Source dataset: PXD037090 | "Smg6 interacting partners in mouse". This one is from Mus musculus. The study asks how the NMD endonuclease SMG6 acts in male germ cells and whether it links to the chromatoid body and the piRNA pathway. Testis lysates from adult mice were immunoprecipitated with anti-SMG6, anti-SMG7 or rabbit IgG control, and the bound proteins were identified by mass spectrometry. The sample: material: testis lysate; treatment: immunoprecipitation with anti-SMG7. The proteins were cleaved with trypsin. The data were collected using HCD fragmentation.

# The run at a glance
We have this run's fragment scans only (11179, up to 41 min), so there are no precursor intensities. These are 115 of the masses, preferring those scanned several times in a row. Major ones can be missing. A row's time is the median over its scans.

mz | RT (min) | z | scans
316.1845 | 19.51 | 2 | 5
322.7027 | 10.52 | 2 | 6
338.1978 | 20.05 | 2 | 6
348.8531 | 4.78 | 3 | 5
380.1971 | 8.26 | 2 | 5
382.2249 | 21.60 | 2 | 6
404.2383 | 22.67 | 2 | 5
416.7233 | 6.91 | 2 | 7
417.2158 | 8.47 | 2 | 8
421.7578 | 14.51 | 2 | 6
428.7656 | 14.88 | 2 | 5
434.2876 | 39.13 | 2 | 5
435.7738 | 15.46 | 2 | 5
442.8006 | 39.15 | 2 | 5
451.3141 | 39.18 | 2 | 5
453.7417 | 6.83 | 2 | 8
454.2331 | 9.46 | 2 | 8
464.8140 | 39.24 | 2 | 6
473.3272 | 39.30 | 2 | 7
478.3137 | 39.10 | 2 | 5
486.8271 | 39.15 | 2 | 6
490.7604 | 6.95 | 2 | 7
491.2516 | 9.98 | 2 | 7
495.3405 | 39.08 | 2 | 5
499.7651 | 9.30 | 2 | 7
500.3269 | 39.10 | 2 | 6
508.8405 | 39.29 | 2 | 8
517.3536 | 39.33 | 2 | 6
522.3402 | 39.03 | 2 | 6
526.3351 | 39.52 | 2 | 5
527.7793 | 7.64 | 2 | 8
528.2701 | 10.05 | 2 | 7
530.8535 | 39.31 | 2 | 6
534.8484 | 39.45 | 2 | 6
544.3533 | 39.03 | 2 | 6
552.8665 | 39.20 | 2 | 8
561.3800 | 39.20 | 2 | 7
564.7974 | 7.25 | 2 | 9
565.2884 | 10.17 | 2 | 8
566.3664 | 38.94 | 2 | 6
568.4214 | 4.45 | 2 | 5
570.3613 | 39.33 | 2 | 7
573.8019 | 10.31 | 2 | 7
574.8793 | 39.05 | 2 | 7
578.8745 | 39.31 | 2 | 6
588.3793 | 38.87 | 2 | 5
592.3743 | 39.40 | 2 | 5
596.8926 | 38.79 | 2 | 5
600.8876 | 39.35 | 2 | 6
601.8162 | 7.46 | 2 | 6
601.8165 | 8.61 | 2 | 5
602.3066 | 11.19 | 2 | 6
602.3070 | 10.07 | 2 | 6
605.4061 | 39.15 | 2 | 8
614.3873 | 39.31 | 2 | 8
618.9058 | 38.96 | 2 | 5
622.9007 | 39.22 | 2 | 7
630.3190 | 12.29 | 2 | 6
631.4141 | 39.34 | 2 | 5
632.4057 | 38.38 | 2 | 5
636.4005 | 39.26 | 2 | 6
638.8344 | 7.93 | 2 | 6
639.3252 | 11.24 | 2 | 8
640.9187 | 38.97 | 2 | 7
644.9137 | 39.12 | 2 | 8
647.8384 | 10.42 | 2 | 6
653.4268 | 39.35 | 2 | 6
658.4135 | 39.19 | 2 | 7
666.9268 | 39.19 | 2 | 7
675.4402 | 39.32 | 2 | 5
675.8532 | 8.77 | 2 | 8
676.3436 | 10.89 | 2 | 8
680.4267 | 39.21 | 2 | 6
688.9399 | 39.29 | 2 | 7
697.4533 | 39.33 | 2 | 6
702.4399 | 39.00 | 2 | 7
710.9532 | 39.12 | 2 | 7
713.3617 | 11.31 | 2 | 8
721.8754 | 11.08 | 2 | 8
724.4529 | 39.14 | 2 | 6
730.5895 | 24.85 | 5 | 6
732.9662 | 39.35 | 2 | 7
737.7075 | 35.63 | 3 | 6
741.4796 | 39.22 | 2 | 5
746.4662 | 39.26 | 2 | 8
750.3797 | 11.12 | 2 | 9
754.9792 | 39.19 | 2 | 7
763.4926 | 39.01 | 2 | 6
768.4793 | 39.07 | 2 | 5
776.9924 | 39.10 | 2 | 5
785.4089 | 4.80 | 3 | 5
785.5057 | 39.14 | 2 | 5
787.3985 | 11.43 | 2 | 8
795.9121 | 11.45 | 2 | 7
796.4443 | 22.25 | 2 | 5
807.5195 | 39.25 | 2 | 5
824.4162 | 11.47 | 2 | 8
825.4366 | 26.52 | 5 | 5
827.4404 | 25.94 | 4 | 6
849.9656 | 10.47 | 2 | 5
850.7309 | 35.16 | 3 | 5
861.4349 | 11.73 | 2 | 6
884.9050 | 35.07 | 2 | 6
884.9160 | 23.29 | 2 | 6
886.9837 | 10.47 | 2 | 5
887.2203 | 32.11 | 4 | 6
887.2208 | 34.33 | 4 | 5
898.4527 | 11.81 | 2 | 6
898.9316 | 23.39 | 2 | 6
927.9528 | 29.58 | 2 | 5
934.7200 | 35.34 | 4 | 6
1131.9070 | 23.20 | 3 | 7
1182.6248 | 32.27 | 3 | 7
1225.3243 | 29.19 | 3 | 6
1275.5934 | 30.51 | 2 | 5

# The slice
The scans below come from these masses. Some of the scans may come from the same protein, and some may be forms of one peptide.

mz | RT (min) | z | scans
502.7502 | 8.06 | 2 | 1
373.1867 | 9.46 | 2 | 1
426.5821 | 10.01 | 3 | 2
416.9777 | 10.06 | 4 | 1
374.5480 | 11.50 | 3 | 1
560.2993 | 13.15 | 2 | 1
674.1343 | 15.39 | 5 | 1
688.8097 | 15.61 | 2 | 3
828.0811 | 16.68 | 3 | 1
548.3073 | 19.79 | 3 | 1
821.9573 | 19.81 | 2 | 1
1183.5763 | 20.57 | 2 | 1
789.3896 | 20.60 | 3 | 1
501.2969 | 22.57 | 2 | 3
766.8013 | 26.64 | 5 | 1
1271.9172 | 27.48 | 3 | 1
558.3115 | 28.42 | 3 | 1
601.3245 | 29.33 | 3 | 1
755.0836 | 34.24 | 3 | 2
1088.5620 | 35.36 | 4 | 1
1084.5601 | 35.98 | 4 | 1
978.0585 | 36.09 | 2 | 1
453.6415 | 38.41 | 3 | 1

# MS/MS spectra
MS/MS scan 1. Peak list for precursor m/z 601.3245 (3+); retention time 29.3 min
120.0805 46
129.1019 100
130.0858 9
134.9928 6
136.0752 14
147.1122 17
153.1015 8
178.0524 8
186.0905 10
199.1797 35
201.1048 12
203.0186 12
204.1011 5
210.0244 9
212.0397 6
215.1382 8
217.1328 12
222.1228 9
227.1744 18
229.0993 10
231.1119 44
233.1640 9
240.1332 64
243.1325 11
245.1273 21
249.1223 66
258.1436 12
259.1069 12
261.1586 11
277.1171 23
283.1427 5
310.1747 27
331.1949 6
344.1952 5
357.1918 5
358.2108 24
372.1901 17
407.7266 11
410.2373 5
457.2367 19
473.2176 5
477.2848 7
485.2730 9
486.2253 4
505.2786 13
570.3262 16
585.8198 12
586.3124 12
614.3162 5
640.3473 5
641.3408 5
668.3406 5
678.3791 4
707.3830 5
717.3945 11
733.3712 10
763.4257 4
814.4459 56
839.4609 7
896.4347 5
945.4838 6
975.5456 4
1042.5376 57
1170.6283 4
Matched peaks: y1-18 at 129.1019 | a2 at 249.1223 | internal EK-18 at 240.1332 | y8 at 1042.5376 | y6 at 814.4459 | Imm-F at 120.0805 | internal LI-28 at 199.1797 | y2 at 310.1747 | internal PFL at 358.2108 | b2 at 277.1171 | internal PF at 245.1273 | internal LI at 227.1744 | y1 at 147.1122 | b3-18 at 372.1901 | y4 at 570.3262 | Imm-Y at 136.0752 | internal PFLF at 505.2786 | internal PF-28 at 217.1328 | internal PM-28 at 201.1048 | internal EK at 258.1436 | y9^2+ at 585.8198 | b2-18 at 259.1069 | internal IE at 243.1325 | y6^2+ at 407.7266 | internal FL at 261.1586 | y5 at 717.3945 | internal PMPFLF at 733.3712 | internal PM at 229.0993 | y1-17 at 130.0858 | b4-18 at 485.2730 | internal FL-28 at 233.1640 | internal IE-28 at 215.1382 | b7-18 at 839.4609 | y7 at 945.4838 | internal PFLFY at 668.3406 | b5-18 at 614.3162 | y10-18^2+ at 641.3408 | internal PMPF at 473.2176 | internal KPM at 357.1918 | y12^2+ at 763.4257 | y9 at 1170.6283
ID: EFLIEKPMPFLFYK, confident
Source protein: Lymphocyte antigen 6K (Ly6k, Q9CWP4)

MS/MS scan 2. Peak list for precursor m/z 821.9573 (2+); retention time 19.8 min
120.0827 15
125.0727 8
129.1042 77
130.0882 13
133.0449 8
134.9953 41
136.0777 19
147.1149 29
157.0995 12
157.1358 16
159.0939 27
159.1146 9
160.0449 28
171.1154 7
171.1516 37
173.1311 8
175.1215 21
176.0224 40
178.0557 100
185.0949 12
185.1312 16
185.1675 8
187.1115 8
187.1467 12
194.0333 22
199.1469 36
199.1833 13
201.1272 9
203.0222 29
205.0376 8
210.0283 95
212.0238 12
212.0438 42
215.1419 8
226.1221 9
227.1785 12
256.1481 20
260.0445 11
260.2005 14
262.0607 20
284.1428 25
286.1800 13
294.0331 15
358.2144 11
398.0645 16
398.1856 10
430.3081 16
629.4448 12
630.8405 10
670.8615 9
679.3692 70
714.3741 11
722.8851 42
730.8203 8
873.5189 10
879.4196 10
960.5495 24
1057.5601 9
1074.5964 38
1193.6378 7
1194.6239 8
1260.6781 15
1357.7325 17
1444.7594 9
Matched peaks: y1-18 at 129.1042 | y12^2+ at 679.3692 | y13^2+ at 722.8851 | y10 at 1074.5964 | a2 at 171.1516 | b2 at 199.1469 | y1 at 147.1149 | Imm-W at 159.0939 | y9 at 960.5495 | y12 at 1357.7325 | y4 at 430.3081 | y11 at 1260.6781 | y2 at 260.2005 | y1-17 at 130.0882 | b3 at 286.1800 | y6 at 629.4448 | y13-17^2+ at 714.3741 | y8 at 873.5189 | y11^2+ at 630.8405 | internal PWN at 398.1856 | y12-17^2+ at 670.8615 | y13 at 1444.7594 | y10-17 at 1057.5601
ID: VVSPWNSEDAKGLIK, probable
Source protein: Pyruvate dehydrogenase E1 component subunit beta, mitochondrial (Pdhb, Q9D051)

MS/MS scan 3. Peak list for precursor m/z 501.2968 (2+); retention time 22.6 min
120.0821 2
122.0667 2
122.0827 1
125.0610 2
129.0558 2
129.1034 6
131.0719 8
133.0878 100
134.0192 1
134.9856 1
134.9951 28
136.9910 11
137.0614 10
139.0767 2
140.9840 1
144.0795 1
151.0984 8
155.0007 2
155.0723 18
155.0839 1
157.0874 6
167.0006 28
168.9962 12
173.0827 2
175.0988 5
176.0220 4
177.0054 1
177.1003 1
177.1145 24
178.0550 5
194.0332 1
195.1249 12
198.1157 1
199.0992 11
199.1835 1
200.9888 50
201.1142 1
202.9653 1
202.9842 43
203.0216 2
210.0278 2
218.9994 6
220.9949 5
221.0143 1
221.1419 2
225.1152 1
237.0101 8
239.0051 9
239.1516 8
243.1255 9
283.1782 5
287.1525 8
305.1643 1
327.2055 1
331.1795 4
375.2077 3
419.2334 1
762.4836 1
Matched peaks: none made
ID: none found

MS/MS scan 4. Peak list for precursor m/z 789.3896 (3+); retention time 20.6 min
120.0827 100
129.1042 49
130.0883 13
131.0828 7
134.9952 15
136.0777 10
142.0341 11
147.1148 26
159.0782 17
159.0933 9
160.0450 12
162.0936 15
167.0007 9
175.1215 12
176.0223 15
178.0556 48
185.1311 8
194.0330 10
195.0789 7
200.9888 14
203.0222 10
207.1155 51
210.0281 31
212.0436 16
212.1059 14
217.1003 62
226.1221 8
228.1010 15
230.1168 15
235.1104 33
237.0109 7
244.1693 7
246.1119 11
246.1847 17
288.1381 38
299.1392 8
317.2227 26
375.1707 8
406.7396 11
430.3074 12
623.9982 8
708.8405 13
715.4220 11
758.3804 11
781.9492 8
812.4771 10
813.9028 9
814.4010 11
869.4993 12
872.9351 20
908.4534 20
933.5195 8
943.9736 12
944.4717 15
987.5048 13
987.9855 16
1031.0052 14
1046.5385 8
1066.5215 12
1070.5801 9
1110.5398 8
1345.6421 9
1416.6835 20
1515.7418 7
Matched peaks: Imm-F at 120.0827 | b2-18 at 217.1003 | a2 at 207.1155 | y1-18 at 129.1042 | b3-18 at 288.1381 | b2 at 235.1104 | y3 at 317.2227 | y1 at 147.1148 | y12 at 1416.6835 | y16^2+ at 908.4534 | y15^2+ at 872.9351 | y2 at 246.1847 | internal SA at 159.0782 | y17^2+ iso1 at 944.4717 | internal SAS-18 at 228.1010 | internal TQ at 230.1168 | y19^2+ at 1031.0052 | internal TQ-18 at 212.1059 | y12^2+ at 708.8405 | y1-17 at 130.0883 | y20^2+ at 1066.5215 | y4 at 430.3074 | y17^2+ at 943.9736 | y13^2+ at 758.3804 | y14-17^2+ iso1 at 814.4010 | internal SAS at 246.1119 | y11 at 1345.6421 | y14-17^2+ at 813.9028 | y9 at 1070.5801 | internal IA at 185.1311 | y8 at 933.5195 | b4-18 at 375.1707 | y13 at 1515.7418 | internal SA-28 at 131.0828
ID: FSASSAATQVAC(cam)DHC(cam)LTEIAVK, probable
Source protein: E3 ubiquitin/ISG15 ligase TRIM25 (Trim25, Q61510)

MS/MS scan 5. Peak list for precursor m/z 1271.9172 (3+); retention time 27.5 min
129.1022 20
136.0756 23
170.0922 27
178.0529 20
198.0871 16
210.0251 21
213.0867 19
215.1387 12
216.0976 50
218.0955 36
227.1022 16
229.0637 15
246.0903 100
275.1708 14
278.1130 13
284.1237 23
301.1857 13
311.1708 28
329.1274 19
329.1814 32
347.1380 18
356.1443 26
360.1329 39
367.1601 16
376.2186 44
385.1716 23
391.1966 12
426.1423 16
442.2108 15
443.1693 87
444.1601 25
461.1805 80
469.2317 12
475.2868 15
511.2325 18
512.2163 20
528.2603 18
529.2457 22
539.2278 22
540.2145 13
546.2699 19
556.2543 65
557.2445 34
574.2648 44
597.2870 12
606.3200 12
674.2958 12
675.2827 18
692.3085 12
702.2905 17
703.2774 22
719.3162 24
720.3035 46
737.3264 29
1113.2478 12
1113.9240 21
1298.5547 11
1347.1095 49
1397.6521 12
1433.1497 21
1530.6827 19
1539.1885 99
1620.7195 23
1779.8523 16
Matched peaks: b2 at 246.0903 | b4-18 at 443.1693 | b4 at 461.1805 | b5-18 at 556.2543 | internal NT at 216.0976 | y23^2+ at 1347.1095 | b6-17 at 720.3035 | y4 at 376.2186 | b5 at 574.2648 | b3 at 360.1329 | a2 at 218.0955 | internal NTL at 329.1814 | b6 at 737.3264 | internal NTL-18 at 311.1708 | internal PEE at 356.1443 | b6-18 at 719.3162 | internal PDAT at 385.1716 | Imm-Y at 136.0756 | internal PDA at 284.1237 | y1-18 at 129.1022 | internal PD at 213.0867 | y27-17^2+ at 1530.6827 | a5 at 546.2699 | internal MNT-18 at 329.1274 | internal MNT at 347.1380 | internal NT-18 at 198.0871 | internal PE at 227.1022 | y15 at 1779.8523 | b2-17 at 229.0637 | y5 at 475.2868 | y3 at 275.1708 | internal PEELQ at 597.2870 | internal PEEL at 469.2317 | y24^2+ at 1397.6521 | internal TL at 215.1387
ID: NMNTLYPDATPEELQAMDNVC(cam)IIC(cam)REEMVTGAK, probable
Source protein: a variant or close relative of E3 ubiquitin-protein ligase synoviolin (Syvn1, Q9DBY1)

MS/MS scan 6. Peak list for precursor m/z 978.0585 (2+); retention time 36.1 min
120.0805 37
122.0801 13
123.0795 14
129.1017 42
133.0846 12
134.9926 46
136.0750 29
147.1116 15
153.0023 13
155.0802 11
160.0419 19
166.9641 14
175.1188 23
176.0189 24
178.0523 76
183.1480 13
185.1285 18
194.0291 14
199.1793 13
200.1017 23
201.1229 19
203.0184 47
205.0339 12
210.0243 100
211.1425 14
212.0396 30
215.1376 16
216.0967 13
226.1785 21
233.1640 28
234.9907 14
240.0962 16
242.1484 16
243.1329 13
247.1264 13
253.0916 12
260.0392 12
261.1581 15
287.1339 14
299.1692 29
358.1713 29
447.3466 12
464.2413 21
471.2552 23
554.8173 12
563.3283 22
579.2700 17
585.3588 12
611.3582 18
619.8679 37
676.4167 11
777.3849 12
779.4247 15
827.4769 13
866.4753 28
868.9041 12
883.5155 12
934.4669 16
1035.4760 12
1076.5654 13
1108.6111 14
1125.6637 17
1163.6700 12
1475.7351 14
Matched peaks: b11^2+ at 619.8679 | b3 at 299.1692 | b2 at 200.1017 | b10^2+ at 563.3283 | b11-17^2+ at 611.3582 | b10 at 1125.6637 | b10-17 at 1108.6111 | y2 at 247.1264 | b8 at 883.5155 | b10-17^2+ at 554.8173 | b12^2+ at 676.4167
ID: QAVITKELIEIISGAAALD, probable
Source protein: ATP synthase F(1) complex subunit gamma, mitochondrial (Atp5f1c, Q91VR2)

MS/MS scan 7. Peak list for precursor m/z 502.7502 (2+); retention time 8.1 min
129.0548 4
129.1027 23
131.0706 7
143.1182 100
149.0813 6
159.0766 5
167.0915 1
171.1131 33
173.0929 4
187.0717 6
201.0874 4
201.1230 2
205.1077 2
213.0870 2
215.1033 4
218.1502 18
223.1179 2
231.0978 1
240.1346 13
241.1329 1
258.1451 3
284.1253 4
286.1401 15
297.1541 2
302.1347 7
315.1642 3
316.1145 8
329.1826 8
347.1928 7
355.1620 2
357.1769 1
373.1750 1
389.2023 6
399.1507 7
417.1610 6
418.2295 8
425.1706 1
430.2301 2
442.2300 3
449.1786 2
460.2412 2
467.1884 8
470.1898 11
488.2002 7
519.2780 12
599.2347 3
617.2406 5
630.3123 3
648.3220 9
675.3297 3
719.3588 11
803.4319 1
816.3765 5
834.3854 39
Matched peaks: a2 at 143.1182 | y7 at 834.3854 | b2 at 171.1131 | b3 at 286.1401 | y6 at 719.3588 | y7-18 at 816.3765 | a3 at 258.1451 | b4-18 at 355.1620 | b4 at 373.1750
ID: GLDSSEQLR, likely
Source protein: PRAME like 5 (Pramel5, Q7TPY4), if the peptide is right

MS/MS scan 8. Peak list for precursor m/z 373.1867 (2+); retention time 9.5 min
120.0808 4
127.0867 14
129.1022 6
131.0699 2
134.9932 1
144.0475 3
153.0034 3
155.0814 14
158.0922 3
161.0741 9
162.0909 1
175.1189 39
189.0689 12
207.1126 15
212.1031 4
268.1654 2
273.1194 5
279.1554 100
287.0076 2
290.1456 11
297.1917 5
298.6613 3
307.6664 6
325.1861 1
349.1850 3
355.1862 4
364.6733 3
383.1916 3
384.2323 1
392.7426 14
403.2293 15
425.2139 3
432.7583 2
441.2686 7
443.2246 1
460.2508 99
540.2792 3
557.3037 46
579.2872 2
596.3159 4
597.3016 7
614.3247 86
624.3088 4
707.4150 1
Matched peaks: y5^2+ at 279.1554 | y4 at 460.2508 | y6 at 614.3247 | y5 at 557.3037 | y1 at 175.1189 | y3 at 403.2293 | internal GP at 155.0814 | internal GP-28 at 127.0867 | b2 at 189.0689 | y2 at 290.1456 | a2 at 161.0741 | y6-17 at 597.3016 | y6^2+ at 307.6664 | y2-17 at 273.1194 | y6-18 at 596.3159 | internal GPG at 212.1031 | y5-17 at 540.2792 | internal PGID at 383.1916 | y1-17 at 158.0922 | y6-18^2+ at 298.6613 | precursor-17^2+ at 364.6733 | internal PGI at 268.1654 | y4-17 at 443.2246 | internal GPGI at 325.1861
ID: MGPGIDR, probable
Source protein: Heterogeneous nuclear ribonucleoprotein M (Hnrnpm, Q9D0E1)

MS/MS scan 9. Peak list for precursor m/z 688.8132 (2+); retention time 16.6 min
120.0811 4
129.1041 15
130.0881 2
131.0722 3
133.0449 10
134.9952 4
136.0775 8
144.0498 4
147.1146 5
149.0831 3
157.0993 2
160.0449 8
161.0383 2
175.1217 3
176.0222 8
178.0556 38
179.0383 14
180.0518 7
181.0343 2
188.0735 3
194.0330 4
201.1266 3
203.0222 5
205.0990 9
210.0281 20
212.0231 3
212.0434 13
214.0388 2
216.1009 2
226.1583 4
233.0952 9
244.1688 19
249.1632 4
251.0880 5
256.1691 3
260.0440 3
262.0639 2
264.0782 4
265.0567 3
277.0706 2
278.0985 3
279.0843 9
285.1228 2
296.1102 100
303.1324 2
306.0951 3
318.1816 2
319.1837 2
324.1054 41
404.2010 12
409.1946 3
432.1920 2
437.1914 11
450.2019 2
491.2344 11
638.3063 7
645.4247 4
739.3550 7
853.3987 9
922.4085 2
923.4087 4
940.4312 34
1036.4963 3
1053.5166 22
Matched peaks: a2 at 296.1102 | b2 at 324.1054 | y8 at 940.4312 | y9 at 1053.5166 | y2 at 244.1688 | y1-18 at 129.1041 | y3 at 404.2010 | b3 at 437.1914 | y4 at 491.2344 | a1 at 133.0449 | y7 at 853.3987 | Imm-Y at 136.0775 | y6 at 739.3550 | y5 at 638.3063 | y1 at 147.1146 | y2-18 at 226.1583 | y8-17 at 923.4087 | Imm-F at 120.0811 | a3 at 409.1946 | y9-17 at 1036.4963 | internal IS at 201.1266 | b2-18 at 306.0951 | internal NT at 216.1009 | internal SNT at 303.1324 | y1-17 at 130.0881 | internal SNT-18 at 285.1228 | internal SNTF at 450.2019
ID: C(cam)YISNTFSC(cam)PK, probable
Source protein: Glycosylphosphatidylinositol anchored molecule like 2 (Gml2, G5E8L7)

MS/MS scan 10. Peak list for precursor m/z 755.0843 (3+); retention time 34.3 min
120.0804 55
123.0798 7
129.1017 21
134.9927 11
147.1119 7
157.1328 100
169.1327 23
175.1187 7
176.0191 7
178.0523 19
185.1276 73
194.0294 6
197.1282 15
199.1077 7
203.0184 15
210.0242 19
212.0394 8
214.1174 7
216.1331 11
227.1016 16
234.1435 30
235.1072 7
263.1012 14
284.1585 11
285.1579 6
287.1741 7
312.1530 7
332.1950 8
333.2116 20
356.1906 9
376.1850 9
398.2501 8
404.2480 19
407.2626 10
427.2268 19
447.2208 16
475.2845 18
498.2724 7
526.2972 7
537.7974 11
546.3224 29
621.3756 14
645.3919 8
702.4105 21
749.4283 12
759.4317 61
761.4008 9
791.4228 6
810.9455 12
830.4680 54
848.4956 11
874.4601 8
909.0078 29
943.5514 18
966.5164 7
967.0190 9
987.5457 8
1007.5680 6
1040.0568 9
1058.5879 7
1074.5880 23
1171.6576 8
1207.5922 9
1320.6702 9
Matched peaks: a2 at 157.1328 | b2 at 185.1276 | y9 at 759.4317 | Imm-F at 120.0804 | y10 at 830.4680 | y2 at 234.1435 | y6 at 546.3224 | y19^2+ at 909.0078 | internal PV-28 at 169.1327 | y1-18 at 129.1017 | y8 at 702.4105 | y3 at 333.2116 | y4 at 404.2480 | y5 at 475.2845 | y11 at 943.5514 | b4 at 447.2208 | internal PV at 197.1282 | internal FD at 263.1012 | y17^2+ at 810.9455 | internal PVS at 284.1585 | y2-18 at 216.1331 | b12 at 1320.6702 | y20^2+ iso1 at 967.0190 | internal LFD at 376.1850 | y21^2+ at 1040.0568 | b11 at 1207.5922 | y13 at 1171.6576 | b3 at 332.1950 | y7 at 645.3919 | internal DPV at 312.1530 | internal GGV at 214.1174 | internal SF at 235.1072 | y1 at 147.1119 | y20^2+ at 966.5164
ID: ALFDPVSFSKDLLAGGVAAAVSK, confident
Source protein: ADP/ATP translocase 4 (Slc25a31, Q3V132)

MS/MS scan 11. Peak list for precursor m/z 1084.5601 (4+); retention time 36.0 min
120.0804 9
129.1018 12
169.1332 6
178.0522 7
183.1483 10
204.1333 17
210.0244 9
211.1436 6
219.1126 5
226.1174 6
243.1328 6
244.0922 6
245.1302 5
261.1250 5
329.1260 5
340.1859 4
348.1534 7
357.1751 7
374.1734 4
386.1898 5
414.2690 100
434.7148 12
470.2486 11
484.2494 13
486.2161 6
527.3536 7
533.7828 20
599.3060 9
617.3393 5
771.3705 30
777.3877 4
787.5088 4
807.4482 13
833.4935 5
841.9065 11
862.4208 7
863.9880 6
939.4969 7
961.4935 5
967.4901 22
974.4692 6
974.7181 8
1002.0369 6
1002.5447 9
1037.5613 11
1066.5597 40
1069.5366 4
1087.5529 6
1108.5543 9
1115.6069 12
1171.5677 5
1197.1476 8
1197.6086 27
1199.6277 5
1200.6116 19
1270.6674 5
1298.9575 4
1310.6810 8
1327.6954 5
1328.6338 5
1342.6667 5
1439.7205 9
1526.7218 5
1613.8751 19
Matched peaks: y4 at 414.2690 | b10 at 1066.5597 | b7 at 771.3705 | b11 at 1197.6086 | b9 at 967.4901 | b10^2+ at 533.7828 | y15 at 1613.8751 | y2 at 204.1333 | b9^2+ at 484.2494 | y15^2+ at 807.4482 | y1-18 at 129.1018 | b8^2+ at 434.7148 | y21^2+ at 1115.6069 | b15^2+ at 841.9065 | y19^2+ at 1037.5613 | internal LP-28 at 183.1483 | Imm-F at 120.0804 | b13 at 1439.7205 | b11^2+ at 599.3060 | y18^2+ iso1 at 1002.5447 | y22^2+ at 1197.1476 | b12 at 1310.6810 | internal LEN at 357.1751 | internal AFE at 348.1534 | a9 at 939.4969 | y5 at 527.3536 | internal EN at 244.0922 | internal LP at 211.1436 | y18^2+ at 1002.0369 | y16^2+ at 863.9880 | internal LENE at 486.2161 | internal LE at 243.1328 | b7^2+ at 386.1898 | y23^2+ at 1270.6674 | internal ML at 245.1302 | internal LM(ox) at 261.1250 | internal AF at 219.1126 | b14^2+ at 777.3877 | internal ELP at 340.1859 | internal MLE at 374.1734 | y7 at 787.5088
ID: SAIRDNNPVVMLENELM(ox)YGVAFELPAEAQSKDFLIPIGK, confident
Source protein: Pyruvate dehydrogenase E1 component subunit beta, mitochondrial (Pdhb, Q9D051)

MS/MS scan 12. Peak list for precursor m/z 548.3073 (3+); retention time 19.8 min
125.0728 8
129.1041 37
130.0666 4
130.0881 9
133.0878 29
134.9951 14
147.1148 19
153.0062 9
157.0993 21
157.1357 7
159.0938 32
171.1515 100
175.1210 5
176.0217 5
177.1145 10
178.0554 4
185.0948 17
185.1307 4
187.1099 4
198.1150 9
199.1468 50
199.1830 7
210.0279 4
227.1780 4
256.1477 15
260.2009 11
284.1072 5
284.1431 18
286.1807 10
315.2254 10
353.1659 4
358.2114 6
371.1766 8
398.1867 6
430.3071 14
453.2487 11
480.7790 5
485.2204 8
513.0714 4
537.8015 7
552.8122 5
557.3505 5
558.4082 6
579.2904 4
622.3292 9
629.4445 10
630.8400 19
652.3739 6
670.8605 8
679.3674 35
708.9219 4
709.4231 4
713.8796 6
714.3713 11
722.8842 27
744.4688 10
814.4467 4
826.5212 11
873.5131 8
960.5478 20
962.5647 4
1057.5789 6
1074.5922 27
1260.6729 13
Same neutral mass as scan 2, at another charge and at about the same time. Shared peaks include that scan's y6, y8, y9, y10, y11, y11^2+, y12^2+ and y13^2+.
Matched peaks: a2 at 171.1515 | b2 at 199.1468 | y1-18 at 129.1041 | y12^2+ at 679.3674 | Imm-W at 159.0938 | y13^2+ at 722.8842 | y10 at 1074.5922 | internal SP-28 at 157.0993 | y9 at 960.5478 | y11^2+ at 630.8400 | y1 at 147.1148 | internal PW at 284.1431 | internal SP at 185.0948 | internal PW-28 at 256.1477 | y4 at 430.3071 | y11 at 1260.6729 | y13-17^2+ at 714.3713 | y2 at 260.2009 | y12^3+ at 453.2487 | y6 at 629.4445 | b3 at 286.1807 | y6^2+ at 315.2254 | y7 at 744.4688 | y11-17^2+ at 622.3292 | y1-17 at 130.0881 | internal SPWN at 485.2204 | internal SPW at 371.1766 | y8 at 873.5131 | y12-17^2+ at 670.8605 | y10^2+ at 537.8015 | internal LI-28 at 199.1830 | y13-18^2+ at 713.8796 | y10-17 at 1057.5789 | internal PWN at 398.1867 | y5 at 558.4082 | y9^2+ at 480.7790 | internal VS at 187.1099 | internal SPW-18 at 353.1659 | internal LI at 227.1780
ID: VVSPWNSEDAKGLIK, probable
Source protein: Pyruvate dehydrogenase E1 component subunit beta, mitochondrial (Pdhb, Q9D051)

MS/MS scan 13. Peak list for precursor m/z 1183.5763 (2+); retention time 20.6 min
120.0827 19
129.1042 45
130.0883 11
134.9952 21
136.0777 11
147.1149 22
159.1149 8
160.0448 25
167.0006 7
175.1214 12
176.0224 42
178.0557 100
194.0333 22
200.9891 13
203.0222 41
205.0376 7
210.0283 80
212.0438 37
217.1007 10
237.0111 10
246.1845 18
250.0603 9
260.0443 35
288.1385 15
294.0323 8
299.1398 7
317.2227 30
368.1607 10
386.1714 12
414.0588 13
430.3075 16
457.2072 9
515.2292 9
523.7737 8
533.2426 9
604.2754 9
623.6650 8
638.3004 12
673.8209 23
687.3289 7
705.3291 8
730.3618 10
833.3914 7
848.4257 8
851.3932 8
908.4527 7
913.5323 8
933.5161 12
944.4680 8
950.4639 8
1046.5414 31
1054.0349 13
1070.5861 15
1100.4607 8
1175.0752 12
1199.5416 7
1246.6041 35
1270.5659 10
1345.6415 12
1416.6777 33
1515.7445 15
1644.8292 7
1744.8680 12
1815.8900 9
The same neutral mass as scan 4, at another charge and at about the same time. Recurring here: scan 4's y3, y4, y8, y9, y11, y12, y13 and y16^2+.
Matched peaks: y1-18 at 129.1042 | y12 at 1416.6777 | y3 at 317.2227 | y1 at 147.1149 | Imm-F at 120.0827 | y2 at 246.1845 | y4 at 430.3075 | y13 at 1515.7445 | b3-18 at 288.1385 | y9 at 1070.5861 | y15 at 1744.8680 | precursor-17^2+ at 1175.0752 | y8 at 933.5161 | y11 at 1345.6415 | y1-17 at 130.0883 | b2-18 at 217.1007 | b7-18 at 604.2754 | y16 at 1815.8900 | b6-18 at 533.2426 | b9 at 851.3932 | b8-18 at 705.3291 | b10 at 950.4639 | y16^2+ at 908.4527 | b9-18 at 833.3914
ID: FSASSAATQVAC(cam)DHC(cam)LTEIAVK, probable
Source protein: E3 ubiquitin/ISG15 ligase TRIM25 (Trim25, Q61510)

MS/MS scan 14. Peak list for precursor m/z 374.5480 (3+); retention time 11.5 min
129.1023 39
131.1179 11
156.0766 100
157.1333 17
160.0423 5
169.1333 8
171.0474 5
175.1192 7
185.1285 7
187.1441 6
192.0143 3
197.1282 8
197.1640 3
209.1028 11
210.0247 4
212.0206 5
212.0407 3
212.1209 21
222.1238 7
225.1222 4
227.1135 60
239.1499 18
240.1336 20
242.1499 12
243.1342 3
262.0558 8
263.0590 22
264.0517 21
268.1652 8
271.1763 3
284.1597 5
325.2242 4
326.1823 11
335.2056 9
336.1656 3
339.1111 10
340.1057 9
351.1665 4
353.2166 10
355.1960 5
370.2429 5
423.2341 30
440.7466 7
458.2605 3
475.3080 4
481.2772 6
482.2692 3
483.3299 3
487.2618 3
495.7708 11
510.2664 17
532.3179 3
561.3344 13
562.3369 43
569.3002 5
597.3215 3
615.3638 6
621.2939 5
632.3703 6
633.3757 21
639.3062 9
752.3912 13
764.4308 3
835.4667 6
Matched peaks: y1 at 156.0766 | y2 at 227.1135 | y4 at 423.2341 | y4^2+ at 212.1209 | y5 at 510.2664 | y7 at 752.3912 | b2 at 242.1499 | y2-18 at 209.1028 | y9-18^2+ at 495.7708 | y3 at 326.1823 | b3-17 at 353.2166 | y6 at 639.3062 | internal PVA at 268.1652 | internal PV-28 at 169.1333 | internal PV at 197.1282 | y8^2+ at 440.7466 | internal SPVA at 355.1960 | y6-18 at 621.2939 | b3 at 370.2429 | internal SPV at 284.1597 | b2-17 at 225.1222 | internal LE at 243.1342 | internal KLES at 458.2605 | b4 at 483.3299
ID: LQKLESPVAH, confident
Source protein: E3 ubiquitin-protein ligase synoviolin (Syvn1, Q9DBY1)

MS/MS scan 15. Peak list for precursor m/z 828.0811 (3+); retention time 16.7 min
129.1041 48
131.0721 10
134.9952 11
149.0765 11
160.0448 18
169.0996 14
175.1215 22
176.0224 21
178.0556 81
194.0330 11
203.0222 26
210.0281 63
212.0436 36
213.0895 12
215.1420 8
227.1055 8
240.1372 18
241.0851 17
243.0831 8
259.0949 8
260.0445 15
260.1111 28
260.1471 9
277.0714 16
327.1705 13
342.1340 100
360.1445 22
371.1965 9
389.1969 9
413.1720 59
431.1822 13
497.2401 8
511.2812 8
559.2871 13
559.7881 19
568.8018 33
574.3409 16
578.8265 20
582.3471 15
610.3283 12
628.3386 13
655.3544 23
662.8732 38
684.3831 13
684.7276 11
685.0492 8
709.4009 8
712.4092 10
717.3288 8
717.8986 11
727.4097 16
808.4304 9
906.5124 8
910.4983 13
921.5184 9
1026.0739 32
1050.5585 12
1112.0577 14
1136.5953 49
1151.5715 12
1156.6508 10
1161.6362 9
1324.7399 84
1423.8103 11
Matched peaks: y10 at 1136.5953 | y10^2+ at 568.8018 | b2 at 260.1111 | y1 at 175.1215 | y21^2+ at 1112.0577 | y8 at 910.4983 | b2-17 at 243.0831 | y4 at 511.2812
ID: MQAGEIGEMKDGVPEGTQLQAHR, possible
Source protein: Y-box-binding protein 3 (Ybx3, Q9JKB3), if the peptide is right

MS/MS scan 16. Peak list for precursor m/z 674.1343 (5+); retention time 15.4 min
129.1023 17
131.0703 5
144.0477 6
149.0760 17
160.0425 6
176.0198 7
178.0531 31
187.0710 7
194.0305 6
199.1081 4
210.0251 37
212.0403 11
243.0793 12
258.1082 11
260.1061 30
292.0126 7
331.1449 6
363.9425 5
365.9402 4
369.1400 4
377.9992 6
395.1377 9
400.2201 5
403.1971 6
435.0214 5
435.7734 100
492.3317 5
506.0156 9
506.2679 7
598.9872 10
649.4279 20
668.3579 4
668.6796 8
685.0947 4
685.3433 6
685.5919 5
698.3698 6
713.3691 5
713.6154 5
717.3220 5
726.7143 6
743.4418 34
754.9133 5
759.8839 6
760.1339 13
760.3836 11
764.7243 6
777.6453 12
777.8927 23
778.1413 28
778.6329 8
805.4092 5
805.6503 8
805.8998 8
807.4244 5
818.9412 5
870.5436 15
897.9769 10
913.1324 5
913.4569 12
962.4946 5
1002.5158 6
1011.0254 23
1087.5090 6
Matched peaks: b2 at 260.1061 | y17^2+ at 1011.0254 | b2-17 at 243.0793 | y15^2+ at 897.9769 | y15^3+ at 598.9872 | y11^2+ at 698.3698 | b3 at 331.1449 | y17-17^2+ at 1002.5158 | y20^3+ at 764.7243 | y12^2+ at 754.9133 | y16^2+ at 962.4946 | y24^3+ at 913.1324 | y21^3+ at 807.4244 | y13^2+ at 818.9412
ID: MQAGEIGEMKDGVPEGTQLQAHRNPTYRPR, probable
Source protein: Y-box-binding protein 3 (Ybx3, Q9JKB3)

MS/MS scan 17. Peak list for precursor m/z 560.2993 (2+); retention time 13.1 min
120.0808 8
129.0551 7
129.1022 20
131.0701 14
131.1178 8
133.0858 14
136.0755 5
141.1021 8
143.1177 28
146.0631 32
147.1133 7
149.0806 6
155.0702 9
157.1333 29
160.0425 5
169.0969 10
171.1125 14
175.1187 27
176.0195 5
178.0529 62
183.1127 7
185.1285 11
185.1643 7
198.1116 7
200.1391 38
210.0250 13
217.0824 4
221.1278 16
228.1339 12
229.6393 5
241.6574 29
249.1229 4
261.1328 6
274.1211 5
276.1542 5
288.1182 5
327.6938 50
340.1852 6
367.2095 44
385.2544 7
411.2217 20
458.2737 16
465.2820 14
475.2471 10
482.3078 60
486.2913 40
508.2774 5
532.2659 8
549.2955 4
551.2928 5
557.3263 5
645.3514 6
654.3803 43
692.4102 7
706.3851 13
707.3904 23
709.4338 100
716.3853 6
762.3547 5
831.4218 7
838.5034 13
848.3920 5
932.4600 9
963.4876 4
Matched peaks: y6^2+ at 367.2095 | a2 at 143.1177 | y1 at 175.1187 | b2 at 171.1125 | y8^2+ at 475.2471 | y8-17 at 932.4600 | y4-17 at 532.2659 | y5-17 at 645.3514 | y6-17 at 716.3853 | precursor-18^2+ at 551.2928 | y4 at 549.2955
ID: AVTDAIMSRR, probable
Source protein: E3 ubiquitin-protein ligase synoviolin (Syvn1, Q9DBY1)

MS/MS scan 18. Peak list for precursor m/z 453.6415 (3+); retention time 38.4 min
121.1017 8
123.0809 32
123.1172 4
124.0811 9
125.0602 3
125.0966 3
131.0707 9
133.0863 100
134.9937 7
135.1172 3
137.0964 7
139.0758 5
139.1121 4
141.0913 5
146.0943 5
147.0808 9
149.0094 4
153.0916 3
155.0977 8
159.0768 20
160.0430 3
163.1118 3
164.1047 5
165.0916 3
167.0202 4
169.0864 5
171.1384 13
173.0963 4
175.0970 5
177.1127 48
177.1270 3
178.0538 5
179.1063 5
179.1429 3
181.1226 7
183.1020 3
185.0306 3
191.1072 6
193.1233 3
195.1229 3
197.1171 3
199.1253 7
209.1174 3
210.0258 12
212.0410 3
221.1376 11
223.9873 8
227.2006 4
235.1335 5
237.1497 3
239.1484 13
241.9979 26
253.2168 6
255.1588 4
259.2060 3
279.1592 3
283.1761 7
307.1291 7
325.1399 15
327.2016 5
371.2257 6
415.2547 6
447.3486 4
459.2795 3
Matched peaks: none made
ID: no confident match

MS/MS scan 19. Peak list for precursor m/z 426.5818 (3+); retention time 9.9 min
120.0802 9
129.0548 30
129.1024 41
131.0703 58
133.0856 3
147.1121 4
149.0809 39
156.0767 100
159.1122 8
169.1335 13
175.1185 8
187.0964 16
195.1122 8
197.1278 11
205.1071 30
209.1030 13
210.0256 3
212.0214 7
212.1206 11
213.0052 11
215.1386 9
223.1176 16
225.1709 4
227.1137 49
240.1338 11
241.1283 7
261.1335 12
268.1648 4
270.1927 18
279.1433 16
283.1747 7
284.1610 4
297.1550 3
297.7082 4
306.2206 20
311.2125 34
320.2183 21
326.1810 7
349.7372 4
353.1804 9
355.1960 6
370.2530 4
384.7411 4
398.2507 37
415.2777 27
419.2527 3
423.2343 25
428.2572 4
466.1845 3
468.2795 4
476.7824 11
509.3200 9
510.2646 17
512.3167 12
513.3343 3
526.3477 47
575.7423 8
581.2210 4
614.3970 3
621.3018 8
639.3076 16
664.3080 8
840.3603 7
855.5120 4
Compared with scan 14, this peptide measures about 156.10 Da heavier. The peaks in common include that scan's y1, y2, y3, y4, y4^2+, y5 and y6. Shifted by that mass: scan 14's b2 to 398.2507 (b3 here), b3 to 526.3477 (b4 here).
Matched peaks: y1 at 156.0767 | y2 at 227.1137 | b4 at 526.3477 | b3 at 398.2507 | b5-18^2+ at 311.2125 | y4 at 423.2343 | b5^2+ at 320.2183 | b2 at 270.1927 | y5 at 510.2646 | y6 at 639.3076 | y2-18 at 209.1030 | internal PV-28 at 169.1335 | b8^2+ at 476.7824 | y4^2+ at 212.1206 | internal PV at 197.1278 | b4-17 at 509.3200 | y6-18 at 621.3018 | y3 at 326.1810 | internal SPVA at 355.1960 | b7^2+ at 428.2572 | internal PVA at 268.1648 | internal SPV at 284.1610 | a3 at 370.2530 | b6^2+ at 384.7411 | b7 at 855.5120 | b7-18^2+ at 419.2527
ID: RLQKLESPVAH, confident
Source protein: E3 ubiquitin-protein ligase synoviolin (Syvn1, Q9DBY1)

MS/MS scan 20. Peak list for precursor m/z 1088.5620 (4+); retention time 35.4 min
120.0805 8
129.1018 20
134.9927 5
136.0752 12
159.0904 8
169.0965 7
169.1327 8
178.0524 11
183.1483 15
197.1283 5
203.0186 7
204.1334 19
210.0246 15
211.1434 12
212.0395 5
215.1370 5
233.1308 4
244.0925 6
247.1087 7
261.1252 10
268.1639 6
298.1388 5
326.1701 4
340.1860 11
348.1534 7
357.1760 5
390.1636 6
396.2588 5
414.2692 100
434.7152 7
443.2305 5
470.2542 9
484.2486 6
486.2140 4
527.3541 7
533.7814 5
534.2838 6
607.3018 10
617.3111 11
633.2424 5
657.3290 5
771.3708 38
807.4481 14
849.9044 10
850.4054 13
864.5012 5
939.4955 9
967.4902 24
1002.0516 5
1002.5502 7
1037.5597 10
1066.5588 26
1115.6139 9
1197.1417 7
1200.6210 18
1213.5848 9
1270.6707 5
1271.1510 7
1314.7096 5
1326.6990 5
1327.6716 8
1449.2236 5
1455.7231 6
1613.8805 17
Relative to scan 11, the neutral mass is about 16.01 Da heavier. Shared peaks include that scan's y4, y5, y15, y15^2+, y18^2+, y19^2+, y21^2+ and y22^2+. Shifted by that mass, divided by the ion's charge: that scan's b11^2+ to 607.3018, b13 to 1455.7231, b15^2+ to 849.9044.
Matched peaks: y4 at 414.2692 | b7 at 771.3708 | b10 at 1066.5588 | b9 at 967.4902 | y1-18 at 129.1018 | y2 at 204.1334 | y15 at 1613.8805 | internal LP-28 at 183.1483 | y15^2+ at 807.4481 | b8-18 at 850.4054 | internal LP at 211.1434 | Imm-Y at 136.0752 | internal ELP at 340.1860 | internal M(ox)L at 261.1252 | b15^2+ at 849.9044 | y19^2+ at 1037.5597 | b11^2+ at 607.3018 | a9 at 939.4955 | y21^2+ at 1115.6139 | b11 at 1213.5848 | internal PV-28 at 169.1327 | Imm-F at 120.0805 | y5 at 527.3541 | y22^2+ at 1197.1417 | internal VM(ox) at 247.1087 | y18^2+ iso1 at 1002.5502 | internal PA at 169.0965 | b8^2+ at 434.7152 | internal AFE at 348.1534 | b9^2+ at 484.2486 | internal PIG at 268.1639 | b10^2+ iso1 at 534.2838 | b13 at 1455.7231 | internal EN at 244.0925 | internal LEN at 357.1760 | y18^2+ at 1002.0516 | b10^2+ at 533.7814 | internal PVVM(ox) at 443.2305 | internal PV at 197.1283 | internal PAE at 298.1388 | y4-18 at 396.2588 | b6 at 657.3290 | internal LENE at 486.2140 | internal M(ox)L-28 at 233.1308
ID: SAIRDNNPVVM(ox)LENELM(ox)YGVAFELPAEAQSKDFLIPIGK, probable
Source protein: Pyruvate dehydrogenase E1 component subunit beta, mitochondrial (Pdhb, Q9D051)

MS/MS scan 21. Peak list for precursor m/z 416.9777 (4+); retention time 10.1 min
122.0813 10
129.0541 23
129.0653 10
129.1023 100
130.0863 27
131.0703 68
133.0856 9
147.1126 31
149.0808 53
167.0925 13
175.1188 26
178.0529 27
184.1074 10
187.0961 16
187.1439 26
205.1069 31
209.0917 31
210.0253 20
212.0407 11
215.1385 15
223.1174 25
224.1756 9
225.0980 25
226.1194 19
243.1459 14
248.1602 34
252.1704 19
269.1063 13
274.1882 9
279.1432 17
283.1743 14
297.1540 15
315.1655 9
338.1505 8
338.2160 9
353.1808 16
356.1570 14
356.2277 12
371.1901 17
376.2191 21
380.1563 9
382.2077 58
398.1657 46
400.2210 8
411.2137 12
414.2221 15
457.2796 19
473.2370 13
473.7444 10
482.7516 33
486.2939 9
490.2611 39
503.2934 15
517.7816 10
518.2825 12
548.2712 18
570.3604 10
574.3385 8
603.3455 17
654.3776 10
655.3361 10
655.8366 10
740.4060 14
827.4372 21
Matched peaks: y1-18 at 129.1023 | y5 at 490.2611 | y2 at 248.1602 | y9^2+ at 482.7516 | y1 at 147.1126 | y1-17 at 130.0863 | y8 at 827.4372 | y4 at 376.2191 | b4 at 457.2796 | b2-17 at 226.1194 | y10^2+ at 548.2712 | y6 at 603.3455 | y8^2+ at 414.2221 | b2 at 243.1459 | y7 at 740.4060 | y5-17 at 473.2370 | b3 at 356.2277 | b5 at 570.3604 | y12^2+ iso1 at 655.8366 | y9-18^2+ at 473.7444 | y12^2+ at 655.3361 | b3-18 at 338.2160
ID: NKLTIMHSHINGATK, confident
Source protein: E3 ubiquitin/ISG15 ligase TRIM25 (Trim25, Q61510)

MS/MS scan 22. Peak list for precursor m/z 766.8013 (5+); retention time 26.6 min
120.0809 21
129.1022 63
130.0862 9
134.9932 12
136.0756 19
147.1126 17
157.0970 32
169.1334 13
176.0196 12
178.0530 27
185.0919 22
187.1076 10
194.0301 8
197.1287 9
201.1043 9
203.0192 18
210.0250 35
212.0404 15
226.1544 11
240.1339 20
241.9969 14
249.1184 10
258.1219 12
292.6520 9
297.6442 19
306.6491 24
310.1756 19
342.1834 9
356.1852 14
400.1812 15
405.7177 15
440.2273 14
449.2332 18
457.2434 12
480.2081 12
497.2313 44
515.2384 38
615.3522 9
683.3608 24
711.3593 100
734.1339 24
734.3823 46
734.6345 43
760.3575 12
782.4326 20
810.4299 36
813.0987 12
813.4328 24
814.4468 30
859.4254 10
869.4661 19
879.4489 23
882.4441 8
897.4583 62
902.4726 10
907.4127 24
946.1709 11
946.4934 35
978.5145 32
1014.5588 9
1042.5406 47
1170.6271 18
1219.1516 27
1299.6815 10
Compared with scan 1, this peptide measures about 2028.02 Da heavier. The peaks in common include that scan's y1, y2, y6, y8 and y9.
Matched peaks: b6 at 711.3593 | y1-18 at 129.1022 | b8 at 897.4583 | y8 at 1042.5406 | b4-18 at 497.2313 | b4 at 515.2384 | b7 at 810.4299 | internal SP-28 at 157.0970 | y25^3+ at 978.5145 | y6 at 814.4468 | y20^2+ at 1219.1516 | y20^3+ iso1 at 813.4328 | a6 at 683.3608 | b5^2+ at 306.6491 | b8-18 at 879.4489 | internal SP at 185.0919 | Imm-F at 120.0809 | a7 at 782.4326 | a8 at 869.4661 | y2 at 310.1756 | Imm-Y at 136.0756 | b5-18^2+ at 297.6442 | y9 at 1170.6271 | b8^2+ at 449.2332 | y1 at 147.1126 | internal PSTN at 400.1812 | b7^2+ at 405.7177 | b6^2+ at 356.1852 | b8-18^2+ at 440.2273 | internal PV-28 at 169.1334 | y20^3+ at 813.0987 | b4^2+ at 258.1219 | y3 at 457.2434 | internal PK at 226.1544 | internal VS at 187.1076 | y10 at 1299.6815 | b4-18^2+ at 249.1184 | internal PV at 197.1287 | internal PKEFL at 615.3522 | y1-17 at 130.0862
ID: RC(cam)PTPVVSPPSTNPPSEPKEFLIEKPMPFLFYK, probable
Source protein: Lymphocyte antigen 6K (Ly6k, Q9CWP4)

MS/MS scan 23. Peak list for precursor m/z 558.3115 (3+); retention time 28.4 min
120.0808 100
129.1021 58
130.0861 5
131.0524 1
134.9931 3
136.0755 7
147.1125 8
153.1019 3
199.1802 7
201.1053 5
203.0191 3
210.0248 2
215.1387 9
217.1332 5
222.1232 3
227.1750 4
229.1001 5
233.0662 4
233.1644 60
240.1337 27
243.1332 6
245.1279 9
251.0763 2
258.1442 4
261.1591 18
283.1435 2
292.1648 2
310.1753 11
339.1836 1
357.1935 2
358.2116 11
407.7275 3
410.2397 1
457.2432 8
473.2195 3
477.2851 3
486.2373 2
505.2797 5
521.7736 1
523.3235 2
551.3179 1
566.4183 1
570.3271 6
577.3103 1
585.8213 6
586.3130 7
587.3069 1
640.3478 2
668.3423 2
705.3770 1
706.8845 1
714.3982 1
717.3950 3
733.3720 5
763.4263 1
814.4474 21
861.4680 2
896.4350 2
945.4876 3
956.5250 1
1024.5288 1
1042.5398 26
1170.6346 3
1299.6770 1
Relative to scan 1, this peptide measures about 129.04 Da lighter. Shared peaks include scan 1's y5, y6, y6^2+, y7, y8, y9, y9^2+ and y12^2+.
Matched peaks: Imm-F at 120.0808 | a2 at 233.1644 | y1-18 at 129.1021 | internal EK-18 at 240.1337 | y8 at 1042.5398 | y6 at 814.4474 | b2 at 261.1591 | internal PFL at 358.2116 | y2 at 310.1753 | internal PF at 245.1279 | internal IE-28 at 215.1387 | y3 at 457.2432 | y1 at 147.1125 | internal LI-28 at 199.1802 | Imm-Y at 136.0755 | y9^2+ at 585.8213 | internal IE at 243.1332 | y4 at 570.3271 | internal PM-28 at 201.1053 | internal PFLF at 505.2797 | internal PM at 229.1001 | internal PMPFLF at 733.3720 | internal PF-28 at 217.1332 | y1-17 at 130.0861 | internal EK at 258.1442 | internal LI at 227.1750 | y6^2+ at 407.7275 | y7 at 945.4876 | internal PMPF at 473.2195 | y5 at 717.3950 | y9 at 1170.6346 | internal PFLFY at 668.3423 | internal KPM at 357.1935 | y2-18 at 292.1648 | internal EKPM at 486.2373 | y8^2+ at 521.7736 | y11^2+ at 706.8845 | y9-17^2+ at 577.3103 | y12^2+ at 763.4263 | b8 at 956.5250 | y10 at 1299.6770
ID: FLIEKPMPFLFYK, confident
Source protein: Lymphocyte antigen 6K (Ly6k, Q9CWP4)

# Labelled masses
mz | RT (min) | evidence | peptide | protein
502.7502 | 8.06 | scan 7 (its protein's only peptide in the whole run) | GLDSSEQLR (uncertain) | Pramel5, if the peptide is right (rests on one peptide)
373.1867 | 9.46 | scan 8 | MGPGIDR | Hnrnpm
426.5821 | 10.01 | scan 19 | RLQKLESPVAH | Syvn1
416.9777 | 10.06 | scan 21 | NKLTIMHSHINGATK | Trim25
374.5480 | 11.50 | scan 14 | LQKLESPVAH | Syvn1
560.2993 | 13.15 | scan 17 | AVTDAIMSRR | Syvn1
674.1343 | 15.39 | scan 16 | MQAGEIGEMKDGVPEGTQLQAHRNPTYRPR | Ybx3
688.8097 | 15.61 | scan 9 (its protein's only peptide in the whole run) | C(cam)YISNTFSC(cam)PK | Gml2 (rests on one peptide)
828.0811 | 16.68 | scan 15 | MQAGEIGEMKDGVPEGTQLQAHR (uncertain) | Ybx3, if the peptide is right
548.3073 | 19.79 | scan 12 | VVSPWNSEDAKGLIK | Pdhb
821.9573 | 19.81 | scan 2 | VVSPWNSEDAKGLIK | Pdhb
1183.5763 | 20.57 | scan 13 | FSASSAATQVAC(cam)DHC(cam)LTEIAVK | Trim25
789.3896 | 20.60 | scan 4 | FSASSAATQVAC(cam)DHC(cam)LTEIAVK | Trim25
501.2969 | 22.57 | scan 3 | probably an ethoxylated polymer, one of a series 44.026 Da apart in neutral mass | -
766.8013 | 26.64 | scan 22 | RC(cam)PTPVVSPPSTNPPSEPKEFLIEKPMPFLFYK | Ly6k
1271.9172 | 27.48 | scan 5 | NMNTLYPDATPEELQAMDNVC(cam)IIC(cam)REEMVTGAK | a variant or close relative of Syvn1
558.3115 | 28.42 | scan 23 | FLIEKPMPFLFYK | Ly6k
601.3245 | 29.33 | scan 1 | EFLIEKPMPFLFYK | Ly6k
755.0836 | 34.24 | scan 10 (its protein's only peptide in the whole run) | ALFDPVSFSKDLLAGGVAAAVSK | Slc25a31 (rests on one peptide)
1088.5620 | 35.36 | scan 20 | SAIRDNNPVVM(ox)LENELM(ox)YGVAFELPAEAQSKDFLIPIGK | Pdhb
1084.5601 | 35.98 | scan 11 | SAIRDNNPVVMLENELM(ox)YGVAFELPAEAQSKDFLIPIGK | Pdhb
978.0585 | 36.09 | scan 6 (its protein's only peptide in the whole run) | QAVITKELIEIISGAAALD | Atp5f1c (rests on one peptide)
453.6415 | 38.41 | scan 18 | unlabelled | -

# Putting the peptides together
- Scans 1, 22 and 23: 3 peptides of Lymphocyte antigen 6K (Ly6k, Q9CWP4). These scans cover residues 68-100 of its 154 residues.
- Scans 2, 11, 12 and 20: 2 peptides of Pyruvate dehydrogenase E1 component subunit beta, mitochondrial (Pdhb, Q9D051). These scans cover residues 174-227 of its 359 residues.
- Scans 4, 13 and 21: 2 peptides of E3 ubiquitin/ISG15 ligase TRIM25 (Trim25, Q61510). These scans cover residues 95-116 and 203-217 of its 634 residues.
- Scans 5, 14, 17 and 19: 4 peptides of E3 ubiquitin-protein ligase synoviolin (Syvn1, Q9DBY1) or of its close relatives.